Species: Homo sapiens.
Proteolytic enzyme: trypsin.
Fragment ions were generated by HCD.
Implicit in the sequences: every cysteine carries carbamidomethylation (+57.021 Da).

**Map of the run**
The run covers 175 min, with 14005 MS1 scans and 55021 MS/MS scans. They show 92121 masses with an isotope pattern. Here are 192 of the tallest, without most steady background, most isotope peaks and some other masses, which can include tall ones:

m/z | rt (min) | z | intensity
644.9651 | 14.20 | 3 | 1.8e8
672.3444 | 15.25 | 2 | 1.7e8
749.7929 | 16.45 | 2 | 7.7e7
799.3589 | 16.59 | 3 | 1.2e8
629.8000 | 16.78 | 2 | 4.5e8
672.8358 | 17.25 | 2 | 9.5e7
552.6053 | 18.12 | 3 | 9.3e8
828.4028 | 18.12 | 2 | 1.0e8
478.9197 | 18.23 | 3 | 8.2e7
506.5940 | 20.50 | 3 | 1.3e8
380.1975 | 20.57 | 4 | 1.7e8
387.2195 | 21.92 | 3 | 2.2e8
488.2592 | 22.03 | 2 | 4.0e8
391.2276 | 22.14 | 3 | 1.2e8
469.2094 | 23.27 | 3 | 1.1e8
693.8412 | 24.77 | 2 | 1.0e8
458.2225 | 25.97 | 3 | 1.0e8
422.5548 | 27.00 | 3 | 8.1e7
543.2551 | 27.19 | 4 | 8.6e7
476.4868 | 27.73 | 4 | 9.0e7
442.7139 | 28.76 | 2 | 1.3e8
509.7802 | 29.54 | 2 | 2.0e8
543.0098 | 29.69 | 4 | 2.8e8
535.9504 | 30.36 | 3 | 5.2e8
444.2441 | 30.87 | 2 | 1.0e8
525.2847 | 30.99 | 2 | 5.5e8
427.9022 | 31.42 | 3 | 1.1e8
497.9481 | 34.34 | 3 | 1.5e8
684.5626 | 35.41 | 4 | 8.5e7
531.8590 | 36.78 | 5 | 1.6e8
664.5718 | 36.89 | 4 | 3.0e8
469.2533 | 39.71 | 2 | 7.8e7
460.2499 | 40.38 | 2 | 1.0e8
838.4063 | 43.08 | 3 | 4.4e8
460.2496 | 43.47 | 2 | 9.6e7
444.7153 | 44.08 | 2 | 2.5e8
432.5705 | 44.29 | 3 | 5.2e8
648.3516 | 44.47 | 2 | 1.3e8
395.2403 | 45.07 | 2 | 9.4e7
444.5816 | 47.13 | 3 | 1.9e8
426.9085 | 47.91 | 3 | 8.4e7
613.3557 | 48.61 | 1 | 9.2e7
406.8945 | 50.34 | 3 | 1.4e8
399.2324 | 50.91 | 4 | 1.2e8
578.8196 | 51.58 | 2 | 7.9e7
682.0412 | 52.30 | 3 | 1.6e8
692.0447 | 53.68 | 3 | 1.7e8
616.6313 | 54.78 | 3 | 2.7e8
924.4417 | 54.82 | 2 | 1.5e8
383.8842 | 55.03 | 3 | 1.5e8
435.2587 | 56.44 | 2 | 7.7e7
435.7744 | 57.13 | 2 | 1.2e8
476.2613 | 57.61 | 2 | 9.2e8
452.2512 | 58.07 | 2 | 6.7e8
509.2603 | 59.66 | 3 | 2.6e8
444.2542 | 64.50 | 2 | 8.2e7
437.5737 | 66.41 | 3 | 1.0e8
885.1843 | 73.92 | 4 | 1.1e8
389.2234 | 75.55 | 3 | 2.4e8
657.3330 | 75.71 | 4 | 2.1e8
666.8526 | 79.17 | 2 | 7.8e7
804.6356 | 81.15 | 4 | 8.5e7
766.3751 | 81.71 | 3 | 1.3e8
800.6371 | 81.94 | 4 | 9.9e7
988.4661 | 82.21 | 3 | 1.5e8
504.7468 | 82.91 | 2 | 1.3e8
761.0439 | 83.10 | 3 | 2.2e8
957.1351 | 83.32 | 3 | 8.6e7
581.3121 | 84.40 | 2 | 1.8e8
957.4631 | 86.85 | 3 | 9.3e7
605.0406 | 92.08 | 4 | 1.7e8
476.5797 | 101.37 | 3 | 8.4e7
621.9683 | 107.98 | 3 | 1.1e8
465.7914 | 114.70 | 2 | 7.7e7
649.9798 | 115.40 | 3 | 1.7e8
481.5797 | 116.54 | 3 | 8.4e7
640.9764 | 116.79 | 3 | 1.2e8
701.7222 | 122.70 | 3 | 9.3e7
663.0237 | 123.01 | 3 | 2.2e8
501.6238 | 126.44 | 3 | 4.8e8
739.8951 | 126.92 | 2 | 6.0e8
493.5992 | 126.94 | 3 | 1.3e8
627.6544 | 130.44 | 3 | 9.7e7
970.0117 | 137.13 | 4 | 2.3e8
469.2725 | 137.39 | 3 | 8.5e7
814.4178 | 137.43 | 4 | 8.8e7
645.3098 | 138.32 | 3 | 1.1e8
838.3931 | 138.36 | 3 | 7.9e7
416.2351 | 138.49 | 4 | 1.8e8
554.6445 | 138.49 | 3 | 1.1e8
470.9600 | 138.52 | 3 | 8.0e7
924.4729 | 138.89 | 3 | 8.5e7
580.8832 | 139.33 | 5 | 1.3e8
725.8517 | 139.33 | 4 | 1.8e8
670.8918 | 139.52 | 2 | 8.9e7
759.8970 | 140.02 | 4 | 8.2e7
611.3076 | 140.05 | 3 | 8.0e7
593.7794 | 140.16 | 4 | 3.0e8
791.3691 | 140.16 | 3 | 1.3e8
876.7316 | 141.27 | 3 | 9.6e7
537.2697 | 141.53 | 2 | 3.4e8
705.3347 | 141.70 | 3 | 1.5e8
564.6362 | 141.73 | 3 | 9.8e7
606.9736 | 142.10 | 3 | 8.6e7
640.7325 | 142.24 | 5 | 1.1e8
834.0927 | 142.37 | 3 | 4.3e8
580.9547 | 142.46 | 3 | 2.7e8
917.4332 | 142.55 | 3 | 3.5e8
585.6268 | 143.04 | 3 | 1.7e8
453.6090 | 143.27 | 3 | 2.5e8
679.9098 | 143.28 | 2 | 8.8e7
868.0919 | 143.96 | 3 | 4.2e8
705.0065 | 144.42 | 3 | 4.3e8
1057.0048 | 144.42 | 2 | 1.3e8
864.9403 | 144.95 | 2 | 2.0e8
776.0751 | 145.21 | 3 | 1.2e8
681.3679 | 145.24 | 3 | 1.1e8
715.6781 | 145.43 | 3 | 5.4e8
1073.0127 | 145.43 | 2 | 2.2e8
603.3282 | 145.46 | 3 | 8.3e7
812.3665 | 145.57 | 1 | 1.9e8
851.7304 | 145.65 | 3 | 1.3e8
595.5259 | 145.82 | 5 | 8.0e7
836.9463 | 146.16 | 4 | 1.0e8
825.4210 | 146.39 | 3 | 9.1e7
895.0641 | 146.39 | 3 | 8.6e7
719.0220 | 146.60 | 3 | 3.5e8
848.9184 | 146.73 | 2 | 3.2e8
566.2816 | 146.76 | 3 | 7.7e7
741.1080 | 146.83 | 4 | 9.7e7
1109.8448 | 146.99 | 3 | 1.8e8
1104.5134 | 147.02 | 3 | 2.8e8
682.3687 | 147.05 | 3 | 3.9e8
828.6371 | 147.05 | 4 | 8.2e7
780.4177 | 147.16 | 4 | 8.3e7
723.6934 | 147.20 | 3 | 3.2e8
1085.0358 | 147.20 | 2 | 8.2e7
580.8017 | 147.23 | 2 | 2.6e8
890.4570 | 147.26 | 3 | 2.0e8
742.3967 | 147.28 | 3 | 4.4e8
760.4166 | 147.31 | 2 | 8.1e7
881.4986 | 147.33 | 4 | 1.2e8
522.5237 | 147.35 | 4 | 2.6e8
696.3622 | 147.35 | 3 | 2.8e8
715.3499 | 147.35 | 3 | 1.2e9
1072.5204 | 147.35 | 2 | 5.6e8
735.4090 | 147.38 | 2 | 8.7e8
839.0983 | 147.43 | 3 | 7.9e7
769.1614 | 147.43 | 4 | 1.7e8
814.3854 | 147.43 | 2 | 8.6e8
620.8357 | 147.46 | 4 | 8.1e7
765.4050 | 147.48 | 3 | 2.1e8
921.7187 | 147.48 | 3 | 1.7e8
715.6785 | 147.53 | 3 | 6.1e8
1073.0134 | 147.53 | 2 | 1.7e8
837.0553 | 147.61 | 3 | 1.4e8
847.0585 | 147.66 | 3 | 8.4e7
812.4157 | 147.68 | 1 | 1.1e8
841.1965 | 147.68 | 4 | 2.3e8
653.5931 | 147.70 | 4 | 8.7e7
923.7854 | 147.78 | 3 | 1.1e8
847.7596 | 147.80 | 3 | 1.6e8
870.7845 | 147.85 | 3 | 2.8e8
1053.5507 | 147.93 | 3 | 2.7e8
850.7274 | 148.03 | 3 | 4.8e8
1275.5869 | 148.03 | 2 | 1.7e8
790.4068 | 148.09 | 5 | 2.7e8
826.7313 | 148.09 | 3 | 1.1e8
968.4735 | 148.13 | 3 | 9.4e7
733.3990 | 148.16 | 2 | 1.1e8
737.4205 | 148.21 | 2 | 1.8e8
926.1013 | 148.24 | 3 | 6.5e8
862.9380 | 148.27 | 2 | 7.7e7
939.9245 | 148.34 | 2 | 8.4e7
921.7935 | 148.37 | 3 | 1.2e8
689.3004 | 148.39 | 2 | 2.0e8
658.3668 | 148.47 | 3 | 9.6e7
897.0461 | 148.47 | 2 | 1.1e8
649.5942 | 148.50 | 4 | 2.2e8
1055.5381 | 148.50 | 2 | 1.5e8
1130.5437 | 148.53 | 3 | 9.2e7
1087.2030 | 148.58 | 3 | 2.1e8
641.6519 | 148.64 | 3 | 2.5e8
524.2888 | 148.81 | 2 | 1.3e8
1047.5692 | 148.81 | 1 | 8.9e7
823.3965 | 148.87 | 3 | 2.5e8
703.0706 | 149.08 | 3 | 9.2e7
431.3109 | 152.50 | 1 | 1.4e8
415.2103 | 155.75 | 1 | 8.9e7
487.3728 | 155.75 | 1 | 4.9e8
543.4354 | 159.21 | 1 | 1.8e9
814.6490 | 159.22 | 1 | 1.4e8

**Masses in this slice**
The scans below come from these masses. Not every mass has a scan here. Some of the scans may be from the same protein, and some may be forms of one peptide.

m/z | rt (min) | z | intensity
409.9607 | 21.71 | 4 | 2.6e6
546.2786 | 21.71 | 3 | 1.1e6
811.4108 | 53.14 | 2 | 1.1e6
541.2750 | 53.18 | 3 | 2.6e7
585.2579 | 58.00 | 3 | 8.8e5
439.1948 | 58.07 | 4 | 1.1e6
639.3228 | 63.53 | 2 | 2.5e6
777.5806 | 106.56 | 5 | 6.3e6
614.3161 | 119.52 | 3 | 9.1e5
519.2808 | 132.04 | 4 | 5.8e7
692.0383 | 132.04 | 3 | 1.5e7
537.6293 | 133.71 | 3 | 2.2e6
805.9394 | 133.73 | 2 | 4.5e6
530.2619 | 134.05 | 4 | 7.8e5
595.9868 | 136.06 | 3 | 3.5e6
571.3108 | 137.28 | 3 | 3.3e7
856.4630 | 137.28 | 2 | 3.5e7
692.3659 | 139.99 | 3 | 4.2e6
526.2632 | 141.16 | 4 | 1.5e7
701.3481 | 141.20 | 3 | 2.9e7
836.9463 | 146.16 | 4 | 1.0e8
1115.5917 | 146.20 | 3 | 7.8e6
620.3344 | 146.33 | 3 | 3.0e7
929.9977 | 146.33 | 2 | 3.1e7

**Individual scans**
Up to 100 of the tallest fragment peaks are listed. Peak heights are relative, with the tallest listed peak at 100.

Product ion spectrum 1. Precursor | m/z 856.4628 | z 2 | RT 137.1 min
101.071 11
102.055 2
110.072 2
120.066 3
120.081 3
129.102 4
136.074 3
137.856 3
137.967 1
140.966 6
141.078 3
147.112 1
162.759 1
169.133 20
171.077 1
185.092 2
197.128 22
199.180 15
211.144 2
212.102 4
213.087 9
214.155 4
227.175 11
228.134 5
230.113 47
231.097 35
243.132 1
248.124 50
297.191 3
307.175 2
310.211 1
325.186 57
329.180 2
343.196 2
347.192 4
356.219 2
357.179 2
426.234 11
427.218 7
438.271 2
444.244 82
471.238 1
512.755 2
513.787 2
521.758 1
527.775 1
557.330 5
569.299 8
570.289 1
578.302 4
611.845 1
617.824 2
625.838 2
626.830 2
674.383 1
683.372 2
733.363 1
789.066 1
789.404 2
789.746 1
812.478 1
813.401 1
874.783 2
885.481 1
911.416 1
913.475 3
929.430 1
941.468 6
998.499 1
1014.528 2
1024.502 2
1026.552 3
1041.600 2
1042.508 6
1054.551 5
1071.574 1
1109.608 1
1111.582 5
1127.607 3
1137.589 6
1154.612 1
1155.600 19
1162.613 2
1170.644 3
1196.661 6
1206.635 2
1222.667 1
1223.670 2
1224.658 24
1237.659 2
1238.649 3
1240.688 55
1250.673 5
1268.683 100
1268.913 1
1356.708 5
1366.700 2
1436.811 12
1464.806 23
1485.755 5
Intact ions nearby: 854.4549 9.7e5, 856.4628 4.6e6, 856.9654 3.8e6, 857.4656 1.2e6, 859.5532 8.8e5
Matches:
1) LLEGEENRITIPVQT (prob. 0.99)
From: Glial fibrillary acidic protein (GFAP, P14136)
Fragment ions: 101.071 -> immonium Q; 102.055 -> y1-H2O+; 120.066 -> y1+; 169.133 -> internal-PV-CO; 197.128 -> internal-PV; 199.180 -> a2+; 211.144 -> internal-IP; 227.175 -> b2+; 228.134 -> internal-VQ; 230.113 -> y2-H2O+; 231.097 -> y2-NH3+; 243.132 -> internal-LE; 248.124 -> y2+; 310.211 -> internal-IPV; 325.186 -> internal-PVQ; 329.180 -> y3-H2O+; 347.192 -> y3+; 356.219 -> b3+; 426.234 -> y4-H2O+; 427.218 -> y4-NH3+; 438.271 -> internal-IPVQ; 444.244 -> y4+; 471.238 -> b8++; 527.775 -> b9++; 557.330 -> y5+; 569.299 -> b10-H2O++; 578.302 -> b10++; 625.838 -> b11-H2O++; 683.372 -> b12++; 913.475 -> a8+; 941.468 -> b8+; 1026.552 -> a9+; 1041.600 -> y9+; 1054.551 -> b9+; 1127.607 -> a10+; 1137.589 -> b10-H2O+; 1155.600 -> b10+; 1170.644 -> y10+; 1240.688 -> a11+; 1250.673 -> b11-H2O+; 1268.683 -> b11+; 1356.708 -> y12+; 1436.811 -> a13+; 1464.806 -> b13+; 1485.755 -> y13+

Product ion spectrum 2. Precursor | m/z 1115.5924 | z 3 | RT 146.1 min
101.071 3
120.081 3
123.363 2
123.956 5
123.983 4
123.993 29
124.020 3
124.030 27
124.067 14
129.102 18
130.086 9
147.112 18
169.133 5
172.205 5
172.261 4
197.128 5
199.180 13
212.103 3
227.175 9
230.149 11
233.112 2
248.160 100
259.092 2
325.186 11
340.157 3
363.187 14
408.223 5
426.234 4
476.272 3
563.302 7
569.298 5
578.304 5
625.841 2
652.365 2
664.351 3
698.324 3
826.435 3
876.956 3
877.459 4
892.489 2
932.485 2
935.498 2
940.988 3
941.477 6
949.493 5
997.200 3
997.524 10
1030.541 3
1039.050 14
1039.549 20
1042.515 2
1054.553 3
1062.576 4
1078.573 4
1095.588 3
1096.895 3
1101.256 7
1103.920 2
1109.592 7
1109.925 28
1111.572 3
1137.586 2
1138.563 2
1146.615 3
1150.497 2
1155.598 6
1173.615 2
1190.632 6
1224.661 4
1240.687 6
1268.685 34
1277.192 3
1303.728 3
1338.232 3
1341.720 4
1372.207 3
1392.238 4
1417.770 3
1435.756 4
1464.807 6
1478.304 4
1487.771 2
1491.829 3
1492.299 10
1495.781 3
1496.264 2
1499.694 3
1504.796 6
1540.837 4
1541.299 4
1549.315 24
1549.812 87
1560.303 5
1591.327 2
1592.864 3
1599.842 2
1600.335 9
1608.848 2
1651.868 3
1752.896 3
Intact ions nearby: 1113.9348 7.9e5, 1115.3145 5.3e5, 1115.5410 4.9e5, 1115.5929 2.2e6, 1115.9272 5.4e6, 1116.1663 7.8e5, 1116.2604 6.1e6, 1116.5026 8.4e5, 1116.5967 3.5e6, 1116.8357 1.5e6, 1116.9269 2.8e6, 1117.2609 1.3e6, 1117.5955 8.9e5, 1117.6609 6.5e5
Compared with scan 1, the neutral mass is about 1632.84 Da heavier. Shared peaks include that scan's b2+, b8+, b9+, b10+, b10++, b11+ and b13+. Shifted by that mass: that scan's y1+ to 1752.896 (y15+ here).
Matches:
1) LLEGEENRITIPVQTFSNLQIRETSLDTK (prob. 0.99)
From: Glial fibrillary acidic protein (GFAP, P14136)
Fragment ions: 101.071 -> immonium Q; 120.081 -> immonium F; 129.102 -> y1-H2O+; 130.086 -> y1-NH3+; 147.112 -> y1+; 169.133 -> internal-PV-CO; 197.128 -> internal-PV; 199.180 -> a2+; 227.175 -> b2+; 230.149 -> y2-H2O+; 248.160 -> y2+; 259.092 -> internal-EE; 325.186 -> internal-PVQ; 363.187 -> y3+; 426.234 -> internal-PVQT; 476.272 -> y4+; 563.302 -> y5+; 569.298 -> b10-H2O++; 578.304 -> b10++; 625.841 -> b11-H2O++; 652.365 -> y11++; 664.351 -> y6+; 826.435 -> y14++; 876.956 -> y15++; 877.459 -> y15++ isotope; 940.988 -> y16++; 941.477 -> b8+; 949.493 -> y8+; 1030.541 -> y18-NH3++; 1039.050 -> y18++; 1039.549 -> y18++ isotope; 1054.553 -> b9+; 1062.576 -> y9+; 1095.588 -> y19++; 1109.592 -> prec-H2O+++; 1109.925 -> prec-NH3+++; 1137.586 -> b10-H2O+; 1138.563 -> b10-NH3+; 1155.598 -> b10+; 1173.615 -> y10-NH3+; 1190.632 -> y10+; 1240.687 -> a11+; 1268.685 -> b11+; 1303.728 -> y11+; 1417.770 -> y12+; 1464.807 -> b13+; 1487.771 -> y13-NH3+; 1504.796 -> y13+; 1549.315 -> b27++; 1591.327 -> b28-NH3++; 1592.864 -> b14+; 1599.842 -> b28++; 1651.868 -> y14+; 1752.896 -> y15+

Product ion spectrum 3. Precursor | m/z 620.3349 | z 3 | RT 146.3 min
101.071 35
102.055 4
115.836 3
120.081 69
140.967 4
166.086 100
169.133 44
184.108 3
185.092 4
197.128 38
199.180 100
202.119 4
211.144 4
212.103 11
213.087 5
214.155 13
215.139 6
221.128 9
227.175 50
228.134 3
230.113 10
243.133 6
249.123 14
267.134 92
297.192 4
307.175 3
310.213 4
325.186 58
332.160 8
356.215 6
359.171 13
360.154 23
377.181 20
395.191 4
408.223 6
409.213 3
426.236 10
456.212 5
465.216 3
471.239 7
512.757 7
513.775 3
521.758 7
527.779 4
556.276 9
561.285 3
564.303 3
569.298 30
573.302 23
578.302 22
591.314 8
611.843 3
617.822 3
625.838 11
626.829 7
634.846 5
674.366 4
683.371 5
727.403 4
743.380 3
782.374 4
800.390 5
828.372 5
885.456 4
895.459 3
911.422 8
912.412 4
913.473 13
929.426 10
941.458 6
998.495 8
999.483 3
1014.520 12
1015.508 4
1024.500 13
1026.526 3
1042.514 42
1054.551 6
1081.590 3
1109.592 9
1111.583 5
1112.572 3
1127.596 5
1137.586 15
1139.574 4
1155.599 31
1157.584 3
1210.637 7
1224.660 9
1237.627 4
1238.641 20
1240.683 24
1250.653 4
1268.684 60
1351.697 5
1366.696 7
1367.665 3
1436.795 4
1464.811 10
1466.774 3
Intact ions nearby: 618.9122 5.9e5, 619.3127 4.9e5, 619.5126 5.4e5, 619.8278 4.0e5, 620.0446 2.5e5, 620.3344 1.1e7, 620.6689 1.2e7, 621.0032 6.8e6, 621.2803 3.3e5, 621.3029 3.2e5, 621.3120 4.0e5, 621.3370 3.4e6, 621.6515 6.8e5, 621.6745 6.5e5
Relative to scan 1, the neutral mass is about 147.07 Da heavier. Recurring here: that scan's b8++, b9+, b9++, b10+, b10++, b11+, b12++ and b13+. Moved by the same mass: scan 1's y1+ to 267.134 (y2+ here), y2+ to 395.191 (y3+ here), y4+ to 591.314 (y5+ here).
Matches:
1) LLEGEENRITIPVQTF (prob. 0.99)
From: Glial fibrillary acidic protein (GFAP, P14136)
Fragment ions: 101.071 -> immonium Q; 102.055 -> immonium E; 120.081 -> immonium F; 166.086 -> y1+; 169.133 -> internal-PV-CO; 197.128 -> internal-PV; 199.180 -> a2+; 202.119 -> internal-QT-CO; 211.144 -> internal-IP; 212.103 -> internal-QT-H2O; 215.139 -> internal-IT; 227.175 -> b2+; 228.134 -> internal-VQ; 230.113 -> internal-QT; 243.133 -> internal-LE; 249.123 -> y2-H2O+; 267.134 -> y2+; 310.213 -> internal-IPV; 325.186 -> internal-PVQ; 356.215 -> b3+; 377.181 -> y3-H2O+; 395.191 -> y3+; 426.236 -> internal-PVQT; 471.239 -> b8++; 527.779 -> b9++; 569.298 -> b10-H2O++; 573.302 -> y5-H2O+; 578.302 -> b10++; 591.314 -> y5+; 625.838 -> b11-H2O++; 634.846 -> b11++; 674.366 -> b12-H2O++; 683.371 -> b12++; 743.380 -> y13-H2O++; 1054.551 -> b9+; 1137.586 -> b10-H2O+; 1155.599 -> b10+; 1240.683 -> a11+; 1268.684 -> b11+; 1464.811 -> b13+

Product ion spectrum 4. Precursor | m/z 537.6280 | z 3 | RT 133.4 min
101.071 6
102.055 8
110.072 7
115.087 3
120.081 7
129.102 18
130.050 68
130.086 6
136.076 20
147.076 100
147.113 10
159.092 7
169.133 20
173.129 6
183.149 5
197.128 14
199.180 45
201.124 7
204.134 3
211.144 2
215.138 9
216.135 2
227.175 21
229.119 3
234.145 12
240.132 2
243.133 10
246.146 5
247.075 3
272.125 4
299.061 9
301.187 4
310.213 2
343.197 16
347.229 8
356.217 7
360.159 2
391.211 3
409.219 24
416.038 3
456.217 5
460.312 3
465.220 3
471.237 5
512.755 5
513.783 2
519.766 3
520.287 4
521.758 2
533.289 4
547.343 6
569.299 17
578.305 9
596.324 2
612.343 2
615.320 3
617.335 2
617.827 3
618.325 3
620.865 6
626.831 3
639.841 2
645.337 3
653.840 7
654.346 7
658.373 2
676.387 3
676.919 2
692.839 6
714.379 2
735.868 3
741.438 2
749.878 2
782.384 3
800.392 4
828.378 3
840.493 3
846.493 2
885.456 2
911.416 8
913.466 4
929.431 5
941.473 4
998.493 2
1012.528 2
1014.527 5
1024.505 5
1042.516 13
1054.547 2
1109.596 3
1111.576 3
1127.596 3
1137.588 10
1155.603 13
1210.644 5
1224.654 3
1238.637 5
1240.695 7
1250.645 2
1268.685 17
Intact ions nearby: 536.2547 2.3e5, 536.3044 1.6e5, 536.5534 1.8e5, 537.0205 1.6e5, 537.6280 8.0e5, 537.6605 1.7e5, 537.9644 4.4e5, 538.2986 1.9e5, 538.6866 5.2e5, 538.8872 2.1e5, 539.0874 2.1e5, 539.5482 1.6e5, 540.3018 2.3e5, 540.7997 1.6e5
Compared with scan 1, this peptide measures about 101.05 Da lighter. Recurring here: scan 1's b2+, b3+, b8+, b8++, b9+, b10+, b10++ and b11+. Shifted by that mass: scan 1's y2+ to 147.076 (y1+ here), y3+ to 246.146 (y2+ here), y4+ to 343.197 (y3+ here).
Matches:
1) LLEGEENRITIPVQ (prob. 0.99)
From: Glial fibrillary acidic protein (GFAP, P14136)
Fragment ions: 101.071 -> immonium Q; 102.055 -> immonium E; 130.050 -> y1-NH3+; 147.076 -> y1+; 169.133 -> internal-PV-CO; 183.149 -> internal-IP-CO; 197.128 -> internal-PV; 199.180 -> a2+; 211.144 -> internal-IP; 215.138 -> internal-IT; 227.175 -> b2+; 229.119 -> y2-NH3+; 243.133 -> internal-LE; 246.146 -> y2+; 310.213 -> internal-IPV; 343.197 -> y3+; 356.217 -> b3+; 471.237 -> b8++; 569.299 -> b10-H2O++; 578.305 -> b10++; 941.473 -> b8+; 1054.547 -> b9+; 1137.588 -> b10-H2O+; 1155.603 -> b10+; 1238.637 -> y11-NH3+; 1240.695 -> a11+; 1268.685 -> b11+

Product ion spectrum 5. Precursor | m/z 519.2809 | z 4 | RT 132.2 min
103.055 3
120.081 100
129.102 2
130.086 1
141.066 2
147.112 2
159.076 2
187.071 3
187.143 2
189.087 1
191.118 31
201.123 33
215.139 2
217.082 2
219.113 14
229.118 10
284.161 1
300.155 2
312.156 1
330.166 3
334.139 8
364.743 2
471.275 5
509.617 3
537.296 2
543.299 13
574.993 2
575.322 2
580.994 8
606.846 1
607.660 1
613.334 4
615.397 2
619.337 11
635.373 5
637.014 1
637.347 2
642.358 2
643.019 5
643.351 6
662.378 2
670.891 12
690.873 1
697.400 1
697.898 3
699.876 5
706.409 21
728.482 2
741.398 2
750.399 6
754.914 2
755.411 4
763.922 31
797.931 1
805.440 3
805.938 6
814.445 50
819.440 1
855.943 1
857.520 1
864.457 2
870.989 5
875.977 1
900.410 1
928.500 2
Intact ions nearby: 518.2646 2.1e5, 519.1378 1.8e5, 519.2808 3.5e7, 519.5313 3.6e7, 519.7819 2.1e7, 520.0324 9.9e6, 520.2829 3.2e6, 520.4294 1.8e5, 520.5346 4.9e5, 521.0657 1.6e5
Matches:
1) FADLTDAAARNAELLRQAK (prob. 0.99)
From: Glial fibrillary acidic protein (GFAP, P14136)
Fragment ions: 120.081 -> immonium F; 129.102 -> y1-H2O+; 130.086 -> y1-NH3+; 147.112 -> y1+; 159.076 -> internal-AD-CO; 187.071 -> internal-AD; 187.143 -> internal-LT-CO; 189.087 -> internal-TD-CO; 191.118 -> a2+; 201.123 -> y2-NH3+; 215.139 -> internal-LT; 217.082 -> internal-TD; 219.113 -> b2+; 229.118 -> internal-DL; 300.155 -> internal-ADL; 312.156 -> internal-DLT-H2O; 330.166 -> internal-DLT; 334.139 -> b3+; 364.743 -> y6++; 471.275 -> y13+++; 509.617 -> y14+++; 543.299 -> y15+++; 580.994 -> y16+++; 615.397 -> y5+; 619.337 -> y17+++; 635.373 -> y11++; 643.019 -> y18+++; 643.351 -> y18+++ isotope; 662.378 -> y12-NH3++; 670.891 -> y12++; 697.400 -> y13-H2O++; 697.898 -> y13-NH3++; 706.409 -> y13++; 728.482 -> y6+; 754.914 -> y14-H2O++; 755.411 -> y14-NH3++; 763.922 -> y14++; 805.440 -> y15-H2O++; 805.938 -> y15-NH3++; 814.445 -> y15++; 855.943 -> b16-H2O++; 857.520 -> y7+; 870.989 -> y16++; 928.500 -> y17++

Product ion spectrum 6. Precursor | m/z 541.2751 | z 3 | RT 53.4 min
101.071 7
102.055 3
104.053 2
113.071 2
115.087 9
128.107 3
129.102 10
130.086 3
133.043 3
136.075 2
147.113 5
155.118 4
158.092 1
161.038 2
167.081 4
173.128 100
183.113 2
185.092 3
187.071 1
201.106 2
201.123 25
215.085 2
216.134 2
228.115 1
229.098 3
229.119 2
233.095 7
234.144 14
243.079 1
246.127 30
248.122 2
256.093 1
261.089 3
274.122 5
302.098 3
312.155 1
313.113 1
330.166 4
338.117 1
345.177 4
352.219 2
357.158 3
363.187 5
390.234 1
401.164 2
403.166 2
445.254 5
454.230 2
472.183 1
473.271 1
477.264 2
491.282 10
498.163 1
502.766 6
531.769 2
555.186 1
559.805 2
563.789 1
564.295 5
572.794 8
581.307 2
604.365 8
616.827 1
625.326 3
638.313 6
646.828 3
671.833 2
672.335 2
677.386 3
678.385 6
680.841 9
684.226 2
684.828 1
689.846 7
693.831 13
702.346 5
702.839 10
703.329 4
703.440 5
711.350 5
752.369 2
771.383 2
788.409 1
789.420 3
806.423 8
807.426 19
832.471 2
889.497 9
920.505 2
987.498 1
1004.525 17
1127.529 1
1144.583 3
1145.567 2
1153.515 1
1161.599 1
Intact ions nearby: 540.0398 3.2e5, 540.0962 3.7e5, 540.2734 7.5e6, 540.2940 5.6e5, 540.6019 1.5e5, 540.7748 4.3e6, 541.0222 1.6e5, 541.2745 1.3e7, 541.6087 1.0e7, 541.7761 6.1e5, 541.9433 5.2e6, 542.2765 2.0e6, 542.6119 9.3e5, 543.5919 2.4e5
Matches:
1) TVEMR[Deamidated]DGEVIKESK (prob. 0.90)
From: Glial fibrillary acidic protein (GFAP, P14136)
Fragment ions: 102.055 -> immonium E; 104.053 -> immonium M; 129.102 -> y1-H2O+; 130.086 -> y1-NH3+; 147.113 -> y1+; 173.128 -> a2+; 183.113 -> b2-H2O+; 187.071 -> internal-GE; 201.123 -> b2+; 216.134 -> y2-H2O+; 229.119 -> internal-VE; 233.095 -> internal-EM-CO; 234.144 -> y2+; 243.079 -> internal-EM-H2O; 261.089 -> internal-EM; 302.098 -> internal-DGE; 312.155 -> b3-H2O+; 330.166 -> b3+; 345.177 -> y3-H2O+; 352.219 -> y6++; 363.187 -> y3+; 401.164 -> internal-DGEV; 445.254 -> y8++; 473.271 -> y4-H2O+; 491.282 -> y4+; 502.766 -> y9++; 572.794 -> y10-NH3++; 581.307 -> y10++; 604.365 -> y5+; 638.313 -> y11-NH3++; 646.828 -> y11++; 702.346 -> y12-H2O++; 702.839 -> y12-NH3++; 703.440 -> y6+; 711.350 -> y12++; 752.369 -> y13-NH3++; 832.471 -> y7+; 889.497 -> y8+; 987.498 -> y9-NH3+; 1004.525 -> y9+; 1144.583 -> y10-NH3+; 1161.599 -> y10+

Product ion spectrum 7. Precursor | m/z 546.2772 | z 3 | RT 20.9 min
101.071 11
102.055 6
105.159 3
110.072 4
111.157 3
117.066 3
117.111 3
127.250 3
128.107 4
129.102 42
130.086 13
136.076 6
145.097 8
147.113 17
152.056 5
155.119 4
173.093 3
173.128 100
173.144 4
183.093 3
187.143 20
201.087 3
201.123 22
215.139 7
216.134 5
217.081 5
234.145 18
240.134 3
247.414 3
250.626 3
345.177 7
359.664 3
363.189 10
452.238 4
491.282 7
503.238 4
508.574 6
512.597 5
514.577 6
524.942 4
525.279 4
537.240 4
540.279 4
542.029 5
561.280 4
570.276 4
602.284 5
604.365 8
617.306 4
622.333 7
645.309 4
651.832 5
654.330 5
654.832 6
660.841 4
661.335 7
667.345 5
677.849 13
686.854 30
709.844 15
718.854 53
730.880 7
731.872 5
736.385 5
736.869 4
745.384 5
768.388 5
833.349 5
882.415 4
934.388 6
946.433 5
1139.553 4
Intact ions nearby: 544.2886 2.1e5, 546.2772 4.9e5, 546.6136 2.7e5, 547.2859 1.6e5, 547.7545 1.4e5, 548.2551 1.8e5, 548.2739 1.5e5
Relative to scan 6, the neutral mass is about 15.01 Da heavier. Recurring here: scan 6's b2+, y1+, y2+, y3+, y4+ and y5+. Shifted by that mass, divided by the ion's charge: that scan's y11++ to 654.330, y12++ to 718.854.
Matches:
1) TVEM[Oxidation]RDGEVIKESK (prob. 0.99)
From: Glial fibrillary acidic protein (GFAP, P14136)
Fragment ions: 102.055 -> immonium E; 129.102 -> y1-H2O+; 130.086 -> y1-NH3+; 147.113 -> y1+; 173.093 -> y3-H2O++; 173.128 -> a2+; 201.123 -> b2+; 216.134 -> y2-H2O+; 217.081 -> internal-ES; 234.145 -> y2+; 345.177 -> y3-H2O+; 363.189 -> y3+; 491.282 -> y4+; 512.597 -> y13+++; 524.942 -> prec-CH4SO+++; 525.279 -> prec-CH4SO+++ isotope; 540.279 -> prec-H2O+++; 604.365 -> y5+; 622.333 -> y11-CH4SO++; 654.330 -> y11++; 654.832 -> y11++ isotope; 686.854 -> y12-CH4SO++; 709.844 -> y12-H2O++; 718.854 -> y12++; 736.385 -> y13-CH4SO++; 768.388 -> y13++; 934.388 -> b8+

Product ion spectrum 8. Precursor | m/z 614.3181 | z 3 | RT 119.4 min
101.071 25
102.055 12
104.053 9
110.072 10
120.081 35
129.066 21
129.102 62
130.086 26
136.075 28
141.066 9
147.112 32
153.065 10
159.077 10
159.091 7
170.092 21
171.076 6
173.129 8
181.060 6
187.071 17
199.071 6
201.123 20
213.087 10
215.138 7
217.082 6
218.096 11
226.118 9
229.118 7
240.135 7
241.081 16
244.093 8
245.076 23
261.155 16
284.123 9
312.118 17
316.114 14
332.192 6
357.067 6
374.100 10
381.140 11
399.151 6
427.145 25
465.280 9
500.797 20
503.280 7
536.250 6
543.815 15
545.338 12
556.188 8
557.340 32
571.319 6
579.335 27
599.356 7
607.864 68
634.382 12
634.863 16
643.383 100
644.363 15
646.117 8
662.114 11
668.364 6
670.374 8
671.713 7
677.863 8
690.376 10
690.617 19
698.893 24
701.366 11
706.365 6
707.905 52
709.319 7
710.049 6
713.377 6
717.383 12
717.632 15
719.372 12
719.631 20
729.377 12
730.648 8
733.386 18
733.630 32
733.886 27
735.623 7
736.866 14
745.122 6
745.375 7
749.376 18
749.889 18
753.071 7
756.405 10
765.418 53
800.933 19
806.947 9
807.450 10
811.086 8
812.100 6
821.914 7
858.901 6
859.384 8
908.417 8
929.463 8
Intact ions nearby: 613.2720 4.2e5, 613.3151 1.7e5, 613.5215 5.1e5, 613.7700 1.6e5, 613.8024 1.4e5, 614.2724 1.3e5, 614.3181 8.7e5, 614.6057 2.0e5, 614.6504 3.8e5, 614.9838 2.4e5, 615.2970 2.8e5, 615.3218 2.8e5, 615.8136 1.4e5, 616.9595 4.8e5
Matches:
1) [Gln->pyro-Glu]-QEADEATLARLDLERK (prob. 0.99)
From: Glial fibrillary acidic protein (GFAP, P14136)
Fragment ions: 101.071 -> immonium Q; 102.055 -> immonium E; 129.102 -> y1-H2O+; 130.086 -> y1-NH3+; 147.112 -> y1+; 213.087 -> a2+; 241.081 -> b2+; 284.123 -> a3+; 312.118 -> b3+; 316.114 -> internal-EAD; 399.151 -> a4+; 427.145 -> b4+; 465.280 -> y7++; 500.797 -> y8++; 545.338 -> y4+; 556.188 -> b5+; 557.340 -> y9++; 599.356 -> y10-NH3++; 607.864 -> y10++; 634.382 -> y11-H2O++; 634.863 -> y11-NH3++; 643.383 -> y11++; 698.893 -> y12-H2O++; 707.905 -> y12++; 756.405 -> y13-H2O++; 765.418 -> y13++; 800.933 -> y14++

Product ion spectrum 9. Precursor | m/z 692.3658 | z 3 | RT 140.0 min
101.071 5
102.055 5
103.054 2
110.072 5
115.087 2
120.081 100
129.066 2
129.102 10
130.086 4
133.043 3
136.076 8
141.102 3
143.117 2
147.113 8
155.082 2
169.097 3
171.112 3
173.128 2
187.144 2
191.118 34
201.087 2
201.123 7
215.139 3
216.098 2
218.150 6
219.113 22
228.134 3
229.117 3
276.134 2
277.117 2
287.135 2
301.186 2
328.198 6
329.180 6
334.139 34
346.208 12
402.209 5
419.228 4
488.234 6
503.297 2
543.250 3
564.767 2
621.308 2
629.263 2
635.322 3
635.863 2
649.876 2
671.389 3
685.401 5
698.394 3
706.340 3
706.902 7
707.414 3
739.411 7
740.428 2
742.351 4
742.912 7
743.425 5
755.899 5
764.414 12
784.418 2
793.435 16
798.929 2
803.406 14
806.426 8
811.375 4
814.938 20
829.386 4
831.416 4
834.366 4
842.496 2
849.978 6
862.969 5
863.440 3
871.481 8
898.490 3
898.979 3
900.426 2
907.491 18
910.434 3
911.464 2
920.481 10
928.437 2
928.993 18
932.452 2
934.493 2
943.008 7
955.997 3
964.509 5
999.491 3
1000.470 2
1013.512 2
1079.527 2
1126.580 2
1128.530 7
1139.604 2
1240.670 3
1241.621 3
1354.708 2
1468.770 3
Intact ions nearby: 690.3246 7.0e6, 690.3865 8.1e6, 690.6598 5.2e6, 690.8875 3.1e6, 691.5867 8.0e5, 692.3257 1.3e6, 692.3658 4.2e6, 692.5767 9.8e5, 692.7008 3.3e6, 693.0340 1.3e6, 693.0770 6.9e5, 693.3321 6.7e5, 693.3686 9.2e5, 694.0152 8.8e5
Compared with scan 5, the neutral mass is about 0.98 Da heavier. The peaks in common include that scan's b2+, b3+ and y1+. Shifted by that mass, divided by the ion's charge: that scan's y11++ to 635.863, y12++ to 671.389, y13++ to 706.902, y14++ to 764.414, y15++ to 814.938.
Matches:
1) FADLTDAAARNAELLR[Deamidated]QAK (prob. 0.85)
2) another sequence or form (prob. 0.15)
From: Glial fibrillary acidic protein (GFAP, P14136)
Fragment ions: 101.071 -> immonium Q; 102.055 -> immonium E; 120.081 -> immonium F; 129.102 -> y1-H2O+; 130.086 -> y1-NH3+; 147.113 -> y1+; 187.144 -> internal-LT-CO; 191.118 -> a2+; 201.087 -> internal-AE; 201.123 -> y2-NH3+; 215.139 -> internal-LT; 218.150 -> y2+; 219.113 -> b2+; 229.117 -> internal-DL; 328.198 -> y3-H2O+; 329.180 -> y3-NH3+; 334.139 -> b3+; 346.208 -> y3+; 503.297 -> y4+; 635.863 -> y11++; 671.389 -> y12++; 698.394 -> y13-NH3++; 706.902 -> y13++; 755.899 -> y14-NH3++; 764.414 -> y14++; 806.426 -> y15-NH3++; 814.938 -> y15++; 862.969 -> y16-NH3++; 871.481 -> y16++; 928.993 -> y17++; 955.997 -> b18-H2O++; 964.509 -> y18++

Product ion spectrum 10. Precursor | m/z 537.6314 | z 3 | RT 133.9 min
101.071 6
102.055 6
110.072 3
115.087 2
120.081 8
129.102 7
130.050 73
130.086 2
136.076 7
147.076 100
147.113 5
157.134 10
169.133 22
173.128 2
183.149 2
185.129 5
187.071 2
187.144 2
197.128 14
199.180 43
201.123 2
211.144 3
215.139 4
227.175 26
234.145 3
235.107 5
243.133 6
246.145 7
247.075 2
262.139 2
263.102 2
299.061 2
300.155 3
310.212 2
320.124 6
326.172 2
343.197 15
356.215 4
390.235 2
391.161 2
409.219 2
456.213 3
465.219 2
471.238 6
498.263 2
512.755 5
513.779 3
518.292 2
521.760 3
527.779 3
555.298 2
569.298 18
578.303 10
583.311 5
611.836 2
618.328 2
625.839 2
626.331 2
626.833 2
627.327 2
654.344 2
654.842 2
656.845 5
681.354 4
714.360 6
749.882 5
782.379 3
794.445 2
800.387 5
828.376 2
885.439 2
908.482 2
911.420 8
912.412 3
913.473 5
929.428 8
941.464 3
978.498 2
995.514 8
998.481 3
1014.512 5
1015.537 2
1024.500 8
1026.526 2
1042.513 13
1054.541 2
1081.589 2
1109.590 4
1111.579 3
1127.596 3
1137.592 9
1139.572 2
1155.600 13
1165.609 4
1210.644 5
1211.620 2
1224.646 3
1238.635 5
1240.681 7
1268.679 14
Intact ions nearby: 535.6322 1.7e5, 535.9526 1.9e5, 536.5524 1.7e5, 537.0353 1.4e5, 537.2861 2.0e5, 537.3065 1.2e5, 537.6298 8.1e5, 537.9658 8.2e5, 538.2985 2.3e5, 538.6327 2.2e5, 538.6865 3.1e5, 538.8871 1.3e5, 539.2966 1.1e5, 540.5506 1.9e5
Same precursor as scan 4. The peaks in common include that scan's b8++, b9+, b10+, b10++, b11+, y1+, y2+ and y3+.
Matches:
1) LLEGEENRITIPVQ (prob. 0.99)
From: Glial fibrillary acidic protein (GFAP, P14136)
Fragment ions: 101.071 -> immonium Q; 102.055 -> immonium E; 130.050 -> y1-NH3+; 147.076 -> y1+; 169.133 -> internal-PV-CO; 183.149 -> internal-IP-CO; 187.071 -> internal-EG; 187.144 -> internal-IT-CO; 197.128 -> internal-PV; 199.180 -> a2+; 211.144 -> internal-IP; 215.139 -> internal-IT; 227.175 -> b2+; 243.133 -> internal-LE; 246.145 -> y2+; 300.155 -> internal-LEG; 310.212 -> internal-IPV; 326.172 -> y3-NH3+; 343.197 -> y3+; 356.215 -> b3+; 471.238 -> b8++; 527.779 -> b9++; 569.298 -> b10-H2O++; 578.303 -> b10++; 625.839 -> b11-H2O++; 626.331 -> b11-NH3++; 626.833 -> b11-NH3++ isotope; 913.473 -> a8+; 941.464 -> b8+; 1054.541 -> b9+; 1127.596 -> a10+; 1137.592 -> b10-H2O+; 1155.600 -> b10+; 1238.635 -> y11-NH3+; 1240.681 -> a11+; 1268.679 -> b11+

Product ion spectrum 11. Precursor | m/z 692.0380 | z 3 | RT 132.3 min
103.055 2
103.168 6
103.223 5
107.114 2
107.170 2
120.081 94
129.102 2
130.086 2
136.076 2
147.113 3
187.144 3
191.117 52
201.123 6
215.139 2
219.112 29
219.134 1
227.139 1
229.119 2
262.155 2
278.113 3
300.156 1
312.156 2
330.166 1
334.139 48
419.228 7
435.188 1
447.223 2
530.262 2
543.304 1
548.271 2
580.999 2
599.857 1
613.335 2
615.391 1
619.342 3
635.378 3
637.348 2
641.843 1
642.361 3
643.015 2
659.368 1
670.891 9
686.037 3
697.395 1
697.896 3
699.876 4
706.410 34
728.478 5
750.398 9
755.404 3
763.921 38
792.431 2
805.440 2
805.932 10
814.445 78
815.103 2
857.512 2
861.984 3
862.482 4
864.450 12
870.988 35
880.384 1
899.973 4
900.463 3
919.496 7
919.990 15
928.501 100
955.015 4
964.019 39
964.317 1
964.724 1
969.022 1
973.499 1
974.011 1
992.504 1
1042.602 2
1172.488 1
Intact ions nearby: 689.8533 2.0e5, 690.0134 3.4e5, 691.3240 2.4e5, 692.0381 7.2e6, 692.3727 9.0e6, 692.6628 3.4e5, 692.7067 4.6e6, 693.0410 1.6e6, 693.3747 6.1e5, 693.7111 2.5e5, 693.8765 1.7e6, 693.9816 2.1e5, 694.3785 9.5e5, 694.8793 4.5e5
The same neutral mass as scan 5, at another charge and at about the same time. The peaks in common include that scan's y12++, y13++, y14++, y15++, y16++, y16+++, y17++ and y18+++.
Matches:
1) FADLTDAAARNAELLRQAK (prob. 0.99)
From: Glial fibrillary acidic protein (GFAP, P14136)
Fragment ions: 120.081 -> immonium F; 129.102 -> y1-H2O+; 130.086 -> y1-NH3+; 147.113 -> y1+; 187.144 -> internal-LT-CO; 191.117 -> a2+; 201.123 -> y2-NH3+; 215.139 -> internal-LT; 219.112 -> b2+; 229.119 -> internal-DL; 300.156 -> internal-ADL; 312.156 -> internal-DLT-H2O; 330.166 -> internal-DLT; 334.139 -> b3+; 419.228 -> a4+; 447.223 -> b4+; 530.262 -> b5-H2O+; 548.271 -> b5+; 580.999 -> y16+++; 599.857 -> y10++; 615.391 -> y5+; 635.378 -> y11++; 643.015 -> y18+++; 670.891 -> y12++; 686.037 -> prec-H2O+++; 697.896 -> y13-NH3++; 706.410 -> y13++; 728.478 -> y6+; 755.404 -> y14-NH3++; 763.921 -> y14++; 805.440 -> y15-H2O++; 805.932 -> y15-NH3++; 814.445 -> y15++; 857.512 -> y7+; 861.984 -> y16-H2O++; 862.482 -> y16-NH3++; 870.988 -> y16++; 919.496 -> y17-H2O++; 919.990 -> y17-H2O++ isotope; 928.501 -> y17++; 955.015 -> y18-H2O++; 964.019 -> y18++; 1042.602 -> y9+

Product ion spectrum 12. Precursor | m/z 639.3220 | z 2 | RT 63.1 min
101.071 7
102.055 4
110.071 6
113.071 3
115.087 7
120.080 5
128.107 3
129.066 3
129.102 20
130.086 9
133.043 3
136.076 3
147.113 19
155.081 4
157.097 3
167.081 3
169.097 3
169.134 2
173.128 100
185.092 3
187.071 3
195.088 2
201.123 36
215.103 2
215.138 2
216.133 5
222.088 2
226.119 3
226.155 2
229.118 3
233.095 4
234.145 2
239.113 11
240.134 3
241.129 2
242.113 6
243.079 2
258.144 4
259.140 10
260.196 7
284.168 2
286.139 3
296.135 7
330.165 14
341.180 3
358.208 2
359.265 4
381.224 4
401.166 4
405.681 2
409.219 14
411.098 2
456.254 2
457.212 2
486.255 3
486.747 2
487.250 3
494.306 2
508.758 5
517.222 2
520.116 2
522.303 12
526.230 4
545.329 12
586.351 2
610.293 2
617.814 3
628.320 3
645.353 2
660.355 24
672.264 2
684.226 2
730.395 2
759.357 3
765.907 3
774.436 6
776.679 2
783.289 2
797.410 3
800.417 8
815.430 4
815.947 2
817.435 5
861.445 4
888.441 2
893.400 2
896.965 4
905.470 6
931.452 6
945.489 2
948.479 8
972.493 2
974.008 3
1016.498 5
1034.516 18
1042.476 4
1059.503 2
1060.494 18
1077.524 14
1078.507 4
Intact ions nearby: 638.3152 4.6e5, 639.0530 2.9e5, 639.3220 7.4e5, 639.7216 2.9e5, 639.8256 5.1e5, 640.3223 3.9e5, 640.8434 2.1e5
Compared with scan 6, this peptide measures about 344.17 Da lighter. Recurring here: scan 6's b2+, b3+ and y1+. Moved by the same mass: scan 6's y5+ to 260.196 (y2+ here), y6+ to 359.265 (y3+ here), y8+ to 545.329 (y5+ here), y9+ to 660.355 (y6+ here), y10+ to 817.435 (y7+ here).
Matches:
1) TVEMR[Deamidated]DGEVIK (prob. 0.90)
From: Glial fibrillary acidic protein (GFAP, P14136)
Fragment ions: 102.055 -> immonium E; 129.102 -> y1-H2O+; 130.086 -> y1-NH3+; 147.113 -> y1+; 173.128 -> a2+; 187.071 -> internal-GE; 201.123 -> b2+; 229.118 -> internal-VE; 260.196 -> y2+; 286.139 -> internal-GEV; 330.165 -> b3+; 359.265 -> y3+; 401.166 -> internal-DGEV; 409.219 -> y7++; 545.329 -> y5+; 660.355 -> y6+; 800.417 -> y7-NH3+; 817.435 -> y7+; 931.452 -> y8-NH3+; 948.479 -> y8+; 1059.503 -> y9-H2O+; 1060.494 -> y9-NH3+; 1077.524 -> y9+

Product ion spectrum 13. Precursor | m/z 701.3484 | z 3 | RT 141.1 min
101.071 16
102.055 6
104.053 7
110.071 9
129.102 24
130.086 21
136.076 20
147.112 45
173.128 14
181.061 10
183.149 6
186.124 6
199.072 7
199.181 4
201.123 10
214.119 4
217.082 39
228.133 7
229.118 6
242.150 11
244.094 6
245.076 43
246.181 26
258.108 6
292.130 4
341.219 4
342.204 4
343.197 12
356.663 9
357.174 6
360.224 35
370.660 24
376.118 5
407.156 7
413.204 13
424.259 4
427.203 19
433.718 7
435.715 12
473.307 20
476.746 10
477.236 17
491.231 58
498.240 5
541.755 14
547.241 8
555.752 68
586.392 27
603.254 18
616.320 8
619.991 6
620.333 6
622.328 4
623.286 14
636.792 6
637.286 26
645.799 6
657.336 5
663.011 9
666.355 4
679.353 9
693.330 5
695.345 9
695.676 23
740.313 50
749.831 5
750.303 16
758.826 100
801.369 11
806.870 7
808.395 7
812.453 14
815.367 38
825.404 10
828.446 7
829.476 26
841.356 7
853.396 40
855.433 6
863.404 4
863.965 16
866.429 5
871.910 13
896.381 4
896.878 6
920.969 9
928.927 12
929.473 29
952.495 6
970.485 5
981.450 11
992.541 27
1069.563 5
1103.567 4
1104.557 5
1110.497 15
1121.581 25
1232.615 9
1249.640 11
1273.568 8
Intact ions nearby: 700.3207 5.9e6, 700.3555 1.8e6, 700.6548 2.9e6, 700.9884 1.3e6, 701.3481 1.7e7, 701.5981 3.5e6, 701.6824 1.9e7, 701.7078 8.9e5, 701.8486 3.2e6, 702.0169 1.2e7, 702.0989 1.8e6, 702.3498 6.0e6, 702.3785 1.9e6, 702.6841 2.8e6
Matches:
1) DEMARHLQEYQDLLNVK (prob. 0.99)
From: Glial fibrillary acidic protein (GFAP, P14136)
Fragment ions: 101.071 -> immonium Q; 102.055 -> immonium E; 104.053 -> immonium M; 110.071 -> immonium H; 129.102 -> y1-H2O+; 130.086 -> y1-NH3+; 136.076 -> immonium Y; 147.112 -> y1+; 186.124 -> internal-NV-CO; 201.123 -> internal-DL-CO; 214.119 -> internal-NV; 217.082 -> a2+; 228.133 -> internal-LN; 229.118 -> internal-DL; 242.150 -> internal-LQ; 244.094 -> internal-QD; 245.076 -> b2+; 246.181 -> y2+; 258.108 -> internal-QE; 292.130 -> internal-YQ; 341.219 -> internal-LLN; 342.204 -> y6-H2O++; 343.197 -> y3-NH3+; 357.174 -> internal-QDL; 360.224 -> y3+; 370.660 -> b6++; 376.118 -> b3+; 407.156 -> internal-YQD; 427.203 -> b7++; 473.307 -> y4+; 491.231 -> b8++; 547.241 -> b9-NH3++; 555.752 -> b9++; 586.392 -> y5+; 603.254 -> b5+; 616.320 -> y10-H2O++; 619.991 -> y15+++; 637.286 -> b10++; 695.345 -> prec-H2O+++; 695.676 -> prec-NH3+++; 740.313 -> b6+; 758.826 -> b12++; 812.453 -> y7-NH3+; 815.367 -> b13++; 825.404 -> a7+; 828.446 -> y13++; 829.476 -> y7+; 853.396 -> b7+; 863.404 -> b14-NH3++; 863.965 -> y14++; 871.910 -> b14++; 920.969 -> y15-NH3++; 928.927 -> b15++; 981.450 -> b8+; 992.541 -> y8+; 1103.567 -> y9-H2O+; 1104.557 -> y9-NH3+; 1110.497 -> b9+; 1121.581 -> y9+; 1232.615 -> y10-NH3+; 1249.640 -> y10+; 1273.568 -> b10+
Further peaks fit a co-eluting peptide: NSDRTPLVSVLLEGPPHSGK (3+), giving 622.328 -> y6+; 679.353 -> y7+; 808.395 -> y8+; 1069.563 -> b10+

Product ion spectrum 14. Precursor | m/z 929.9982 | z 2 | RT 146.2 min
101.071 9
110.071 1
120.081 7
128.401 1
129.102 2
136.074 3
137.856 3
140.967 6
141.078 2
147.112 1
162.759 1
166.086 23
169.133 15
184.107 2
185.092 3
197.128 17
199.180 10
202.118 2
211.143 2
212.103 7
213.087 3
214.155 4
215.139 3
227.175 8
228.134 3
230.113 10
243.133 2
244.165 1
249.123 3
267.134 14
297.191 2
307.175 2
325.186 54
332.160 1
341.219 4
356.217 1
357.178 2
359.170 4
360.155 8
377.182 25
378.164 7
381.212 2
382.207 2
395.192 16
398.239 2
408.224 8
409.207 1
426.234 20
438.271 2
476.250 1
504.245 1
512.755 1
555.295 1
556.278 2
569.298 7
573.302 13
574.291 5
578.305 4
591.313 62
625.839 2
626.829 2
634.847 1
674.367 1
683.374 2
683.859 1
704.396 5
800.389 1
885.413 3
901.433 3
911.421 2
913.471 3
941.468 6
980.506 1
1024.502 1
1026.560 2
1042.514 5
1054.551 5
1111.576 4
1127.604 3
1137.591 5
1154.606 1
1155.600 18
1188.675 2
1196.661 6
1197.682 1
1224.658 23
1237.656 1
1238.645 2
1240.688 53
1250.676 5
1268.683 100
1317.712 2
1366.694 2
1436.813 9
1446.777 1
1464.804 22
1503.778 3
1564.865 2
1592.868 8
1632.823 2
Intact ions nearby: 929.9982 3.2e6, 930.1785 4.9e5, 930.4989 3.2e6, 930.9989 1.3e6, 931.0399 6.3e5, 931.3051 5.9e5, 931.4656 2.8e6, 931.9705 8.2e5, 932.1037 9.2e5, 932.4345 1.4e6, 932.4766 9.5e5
The same neutral mass as scan 3, in a different charge state and at about the same time. The peaks in common include scan 3's b11+, b11++, b12++, b13+, y1+, y2+, y3+ and y5+.
Matches:
1) LLEGEENRITIPVQTF (prob. 0.99)
From: Glial fibrillary acidic protein (GFAP, P14136)
Fragment ions: 101.071 -> immonium Q; 120.081 -> immonium F; 166.086 -> y1+; 169.133 -> internal-PV-CO; 197.128 -> internal-PV; 199.180 -> a2+; 202.118 -> internal-QT-CO; 211.143 -> internal-IP; 212.103 -> internal-QT-H2O; 215.139 -> internal-IT; 227.175 -> b2+; 228.134 -> internal-VQ; 230.113 -> internal-QT; 243.133 -> internal-LE; 249.123 -> y2-H2O+; 267.134 -> y2+; 325.186 -> internal-PVQ; 356.217 -> b3+; 377.182 -> y3-H2O+; 378.164 -> y3-NH3+; 395.192 -> y3+; 426.234 -> internal-PVQT; 438.271 -> internal-IPVQ; 476.250 -> y4-H2O+; 569.298 -> b10-H2O++; 573.302 -> y5-H2O+; 574.291 -> y5-NH3+; 578.305 -> b10++; 591.313 -> y5+; 625.839 -> b11-H2O++; 634.847 -> b11++; 674.367 -> b12-H2O++; 683.374 -> b12++; 704.396 -> y6+; 913.471 -> a8+; 941.468 -> b8+; 1026.560 -> a9+; 1054.551 -> b9+; 1127.604 -> a10+; 1137.591 -> b10-H2O+; 1155.600 -> b10+; 1188.675 -> y10+; 1240.688 -> a11+; 1250.676 -> b11-H2O+; 1268.683 -> b11+; 1317.712 -> y11+; 1436.813 -> a13+; 1464.804 -> b13+; 1503.778 -> y13+; 1564.865 -> a14+; 1592.868 -> b14+; 1632.823 -> y14+

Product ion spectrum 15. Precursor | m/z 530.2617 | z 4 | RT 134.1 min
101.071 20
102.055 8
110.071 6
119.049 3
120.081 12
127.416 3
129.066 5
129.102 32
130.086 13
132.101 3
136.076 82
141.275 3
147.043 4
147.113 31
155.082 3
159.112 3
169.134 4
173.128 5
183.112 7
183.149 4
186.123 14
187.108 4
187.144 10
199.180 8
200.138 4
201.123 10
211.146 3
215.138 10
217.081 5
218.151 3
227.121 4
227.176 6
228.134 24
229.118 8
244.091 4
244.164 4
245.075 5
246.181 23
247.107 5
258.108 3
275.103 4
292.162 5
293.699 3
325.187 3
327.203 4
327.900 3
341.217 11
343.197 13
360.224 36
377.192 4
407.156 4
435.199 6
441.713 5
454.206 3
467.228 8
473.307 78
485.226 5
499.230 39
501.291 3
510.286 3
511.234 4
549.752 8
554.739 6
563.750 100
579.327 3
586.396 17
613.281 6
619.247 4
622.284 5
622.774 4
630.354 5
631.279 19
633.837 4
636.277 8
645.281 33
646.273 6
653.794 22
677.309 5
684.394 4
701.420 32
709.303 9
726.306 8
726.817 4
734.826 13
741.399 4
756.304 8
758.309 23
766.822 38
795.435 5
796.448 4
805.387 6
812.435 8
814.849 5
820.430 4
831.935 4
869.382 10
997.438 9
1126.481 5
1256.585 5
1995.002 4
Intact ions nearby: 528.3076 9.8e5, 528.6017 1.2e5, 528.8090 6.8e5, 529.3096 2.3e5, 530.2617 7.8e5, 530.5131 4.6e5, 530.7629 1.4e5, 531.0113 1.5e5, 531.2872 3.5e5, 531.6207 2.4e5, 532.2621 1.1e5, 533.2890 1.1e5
Against scan 13, this peptide measures about 15.99 Da heavier. The peaks in common include that scan's b2+, y1+, y2+, y3+, y4+ and y5+. Shifted by that mass, divided by the ion's charge: scan 13's b5+ to 619.247, b6+ to 756.304, b7+ to 869.382, b7++ to 435.199, b8+ to 997.438.
Matches:
1) DEM[Oxidation]ARHLQEYQDLLNVK (prob. 0.99)
From: Glial fibrillary acidic protein (GFAP, P14136)
Fragment ions: 101.071 -> immonium Q; 102.055 -> immonium E; 110.071 -> immonium H; 129.102 -> y1-H2O+; 130.086 -> y1-NH3+; 136.076 -> immonium Y; 147.113 -> y1+; 199.180 -> internal-LL-CO; 200.138 -> internal-LN-CO; 201.123 -> internal-DL-CO; 217.081 -> a2+; 227.176 -> internal-LL; 228.134 -> internal-LN; 229.118 -> internal-DL; 244.091 -> internal-QD; 245.075 -> b2+; 246.181 -> y2+; 258.108 -> internal-QE; 293.699 -> y5++; 327.203 -> internal-LNV; 341.217 -> internal-LLN; 343.197 -> y3-NH3+; 360.224 -> y3+; 407.156 -> internal-YQD; 435.199 -> b7++; 473.307 -> y4+; 499.230 -> b8++; 554.739 -> b9-H2O++; 563.750 -> b9++; 586.396 -> y5+; 619.247 -> b5+; 636.277 -> b10-H2O++; 645.281 -> b10++; 684.394 -> y6-NH3+; 701.420 -> y6+; 709.303 -> b11++; 741.399 -> y12-H2O++; 756.304 -> b6+; 758.309 -> b12-NH3++; 766.822 -> b12++; 805.387 -> b7-CH4SO+; 812.435 -> y7-NH3+; 814.849 -> b13-NH3++; 869.382 -> b7+; 997.438 -> b8+; 1126.481 -> b9+

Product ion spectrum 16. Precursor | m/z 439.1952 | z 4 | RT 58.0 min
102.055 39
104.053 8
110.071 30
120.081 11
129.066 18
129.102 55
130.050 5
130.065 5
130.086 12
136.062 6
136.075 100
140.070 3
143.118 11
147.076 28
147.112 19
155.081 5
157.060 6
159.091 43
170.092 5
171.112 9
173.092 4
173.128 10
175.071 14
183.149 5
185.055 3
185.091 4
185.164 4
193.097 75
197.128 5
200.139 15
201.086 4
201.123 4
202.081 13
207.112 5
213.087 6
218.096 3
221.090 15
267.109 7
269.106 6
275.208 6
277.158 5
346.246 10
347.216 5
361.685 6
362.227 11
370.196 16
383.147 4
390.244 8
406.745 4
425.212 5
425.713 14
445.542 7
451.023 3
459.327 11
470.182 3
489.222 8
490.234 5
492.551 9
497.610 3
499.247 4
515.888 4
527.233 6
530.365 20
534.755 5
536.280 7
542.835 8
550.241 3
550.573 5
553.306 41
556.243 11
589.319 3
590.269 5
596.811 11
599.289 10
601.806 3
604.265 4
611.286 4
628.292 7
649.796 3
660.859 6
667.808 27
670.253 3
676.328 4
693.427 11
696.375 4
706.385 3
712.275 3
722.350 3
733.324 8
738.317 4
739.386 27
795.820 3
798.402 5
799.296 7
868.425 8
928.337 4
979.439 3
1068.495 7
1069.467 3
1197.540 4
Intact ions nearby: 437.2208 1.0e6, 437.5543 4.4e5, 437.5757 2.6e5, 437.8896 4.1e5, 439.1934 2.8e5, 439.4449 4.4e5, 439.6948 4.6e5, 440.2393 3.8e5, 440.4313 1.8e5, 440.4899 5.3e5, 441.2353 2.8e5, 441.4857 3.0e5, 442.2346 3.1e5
Matches:
1) SSNMHEAEEWYRSK (prob. 0.99)
From: Glial fibrillary acidic protein (GFAP, P14136)
Fragment ions: 102.055 -> immonium E; 104.053 -> immonium M; 110.071 -> immonium H; 129.102 -> y1-H2O+; 130.086 -> y1-NH3+; 136.075 -> immonium Y; 147.076 -> a2+; 147.112 -> y1+; 157.060 -> b2-H2O+; 159.091 -> immonium W; 173.092 -> internal-EA-CO; 175.071 -> b2+; 201.086 -> internal-EA; 202.081 -> internal-SN; 267.109 -> internal-HE; 269.106 -> internal-MH; 277.158 -> y4++; 361.685 -> y5-NH3++; 370.196 -> y5++; 383.147 -> internal-NMH; 390.244 -> y3+; 425.713 -> y6-H2O++; 445.542 -> y10+++; 470.182 -> internal-SNMH; 489.222 -> y11+++; 490.234 -> y7-H2O++; 499.247 -> y7++; 527.233 -> y12+++; 534.755 -> y8++; 536.280 -> y4-NH3+; 553.306 -> y4+; 556.243 -> y13+++; 590.269 -> y9-H2O++; 667.808 -> y10++; 722.350 -> y5-NH3+; 733.324 -> y11++; 739.386 -> y5+; 795.820 -> b13-NH3++; 868.425 -> y6+; 1068.495 -> y8+; 1197.540 -> y9+

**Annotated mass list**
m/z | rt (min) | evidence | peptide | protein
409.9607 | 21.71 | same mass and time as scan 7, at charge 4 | TVEM[Oxidation]RDGEVIKESK | GFAP
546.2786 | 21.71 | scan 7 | TVEM[Oxidation]RDGEVIKESK | GFAP
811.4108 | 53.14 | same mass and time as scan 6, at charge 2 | TVEMR[Deamidated]DGEVIKESK | GFAP
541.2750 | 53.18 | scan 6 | TVEMR[Deamidated]DGEVIKESK | GFAP
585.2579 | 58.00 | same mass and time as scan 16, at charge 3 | SSNMHEAEEWYRSK | GFAP
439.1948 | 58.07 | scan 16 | SSNMHEAEEWYRSK | GFAP
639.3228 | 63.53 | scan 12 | TVEMR[Deamidated]DGEVIK | GFAP
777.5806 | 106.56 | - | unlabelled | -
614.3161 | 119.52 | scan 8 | [Gln->pyro-Glu]-QEADEATLARLDLERK | GFAP
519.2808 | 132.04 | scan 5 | FADLTDAAARNAELLRQAK | GFAP
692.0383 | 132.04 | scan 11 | FADLTDAAARNAELLRQAK | GFAP
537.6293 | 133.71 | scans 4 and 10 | LLEGEENRITIPVQ | GFAP
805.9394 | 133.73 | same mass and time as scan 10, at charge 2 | LLEGEENRITIPVQ | GFAP
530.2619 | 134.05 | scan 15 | DEM[Oxidation]ARHLQEYQDLLNVK | GFAP
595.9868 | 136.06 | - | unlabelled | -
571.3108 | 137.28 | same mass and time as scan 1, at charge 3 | LLEGEENRITIPVQT | GFAP
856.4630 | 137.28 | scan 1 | LLEGEENRITIPVQT | GFAP
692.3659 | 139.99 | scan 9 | FADLTDAAARNAELLR[Deamidated]QAK | GFAP
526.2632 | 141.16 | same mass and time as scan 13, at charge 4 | DEMARHLQEYQDLLNVK | GFAP
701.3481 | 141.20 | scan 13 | DEMARHLQEYQDLLNVK | GFAP
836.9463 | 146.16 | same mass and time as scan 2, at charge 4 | LLEGEENRITIPVQTFSNLQIRETSLDTK | GFAP
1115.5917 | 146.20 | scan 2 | LLEGEENRITIPVQTFSNLQIRETSLDTK | GFAP
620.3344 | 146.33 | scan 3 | LLEGEENRITIPVQTF | GFAP
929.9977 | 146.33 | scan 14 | LLEGEENRITIPVQTF | GFAP

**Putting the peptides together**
- Scans 1, 2, 3, 4, 5, 6, 7, 8, 9, 10, 11, 12, 13, 14, 15 and 16: 10 peptides of Glial fibrillary acidic protein (GFAP, P14136). These scans cover residues 174-189, 247-279, 340-356, 369-397 and 412-425 of its 432 residues.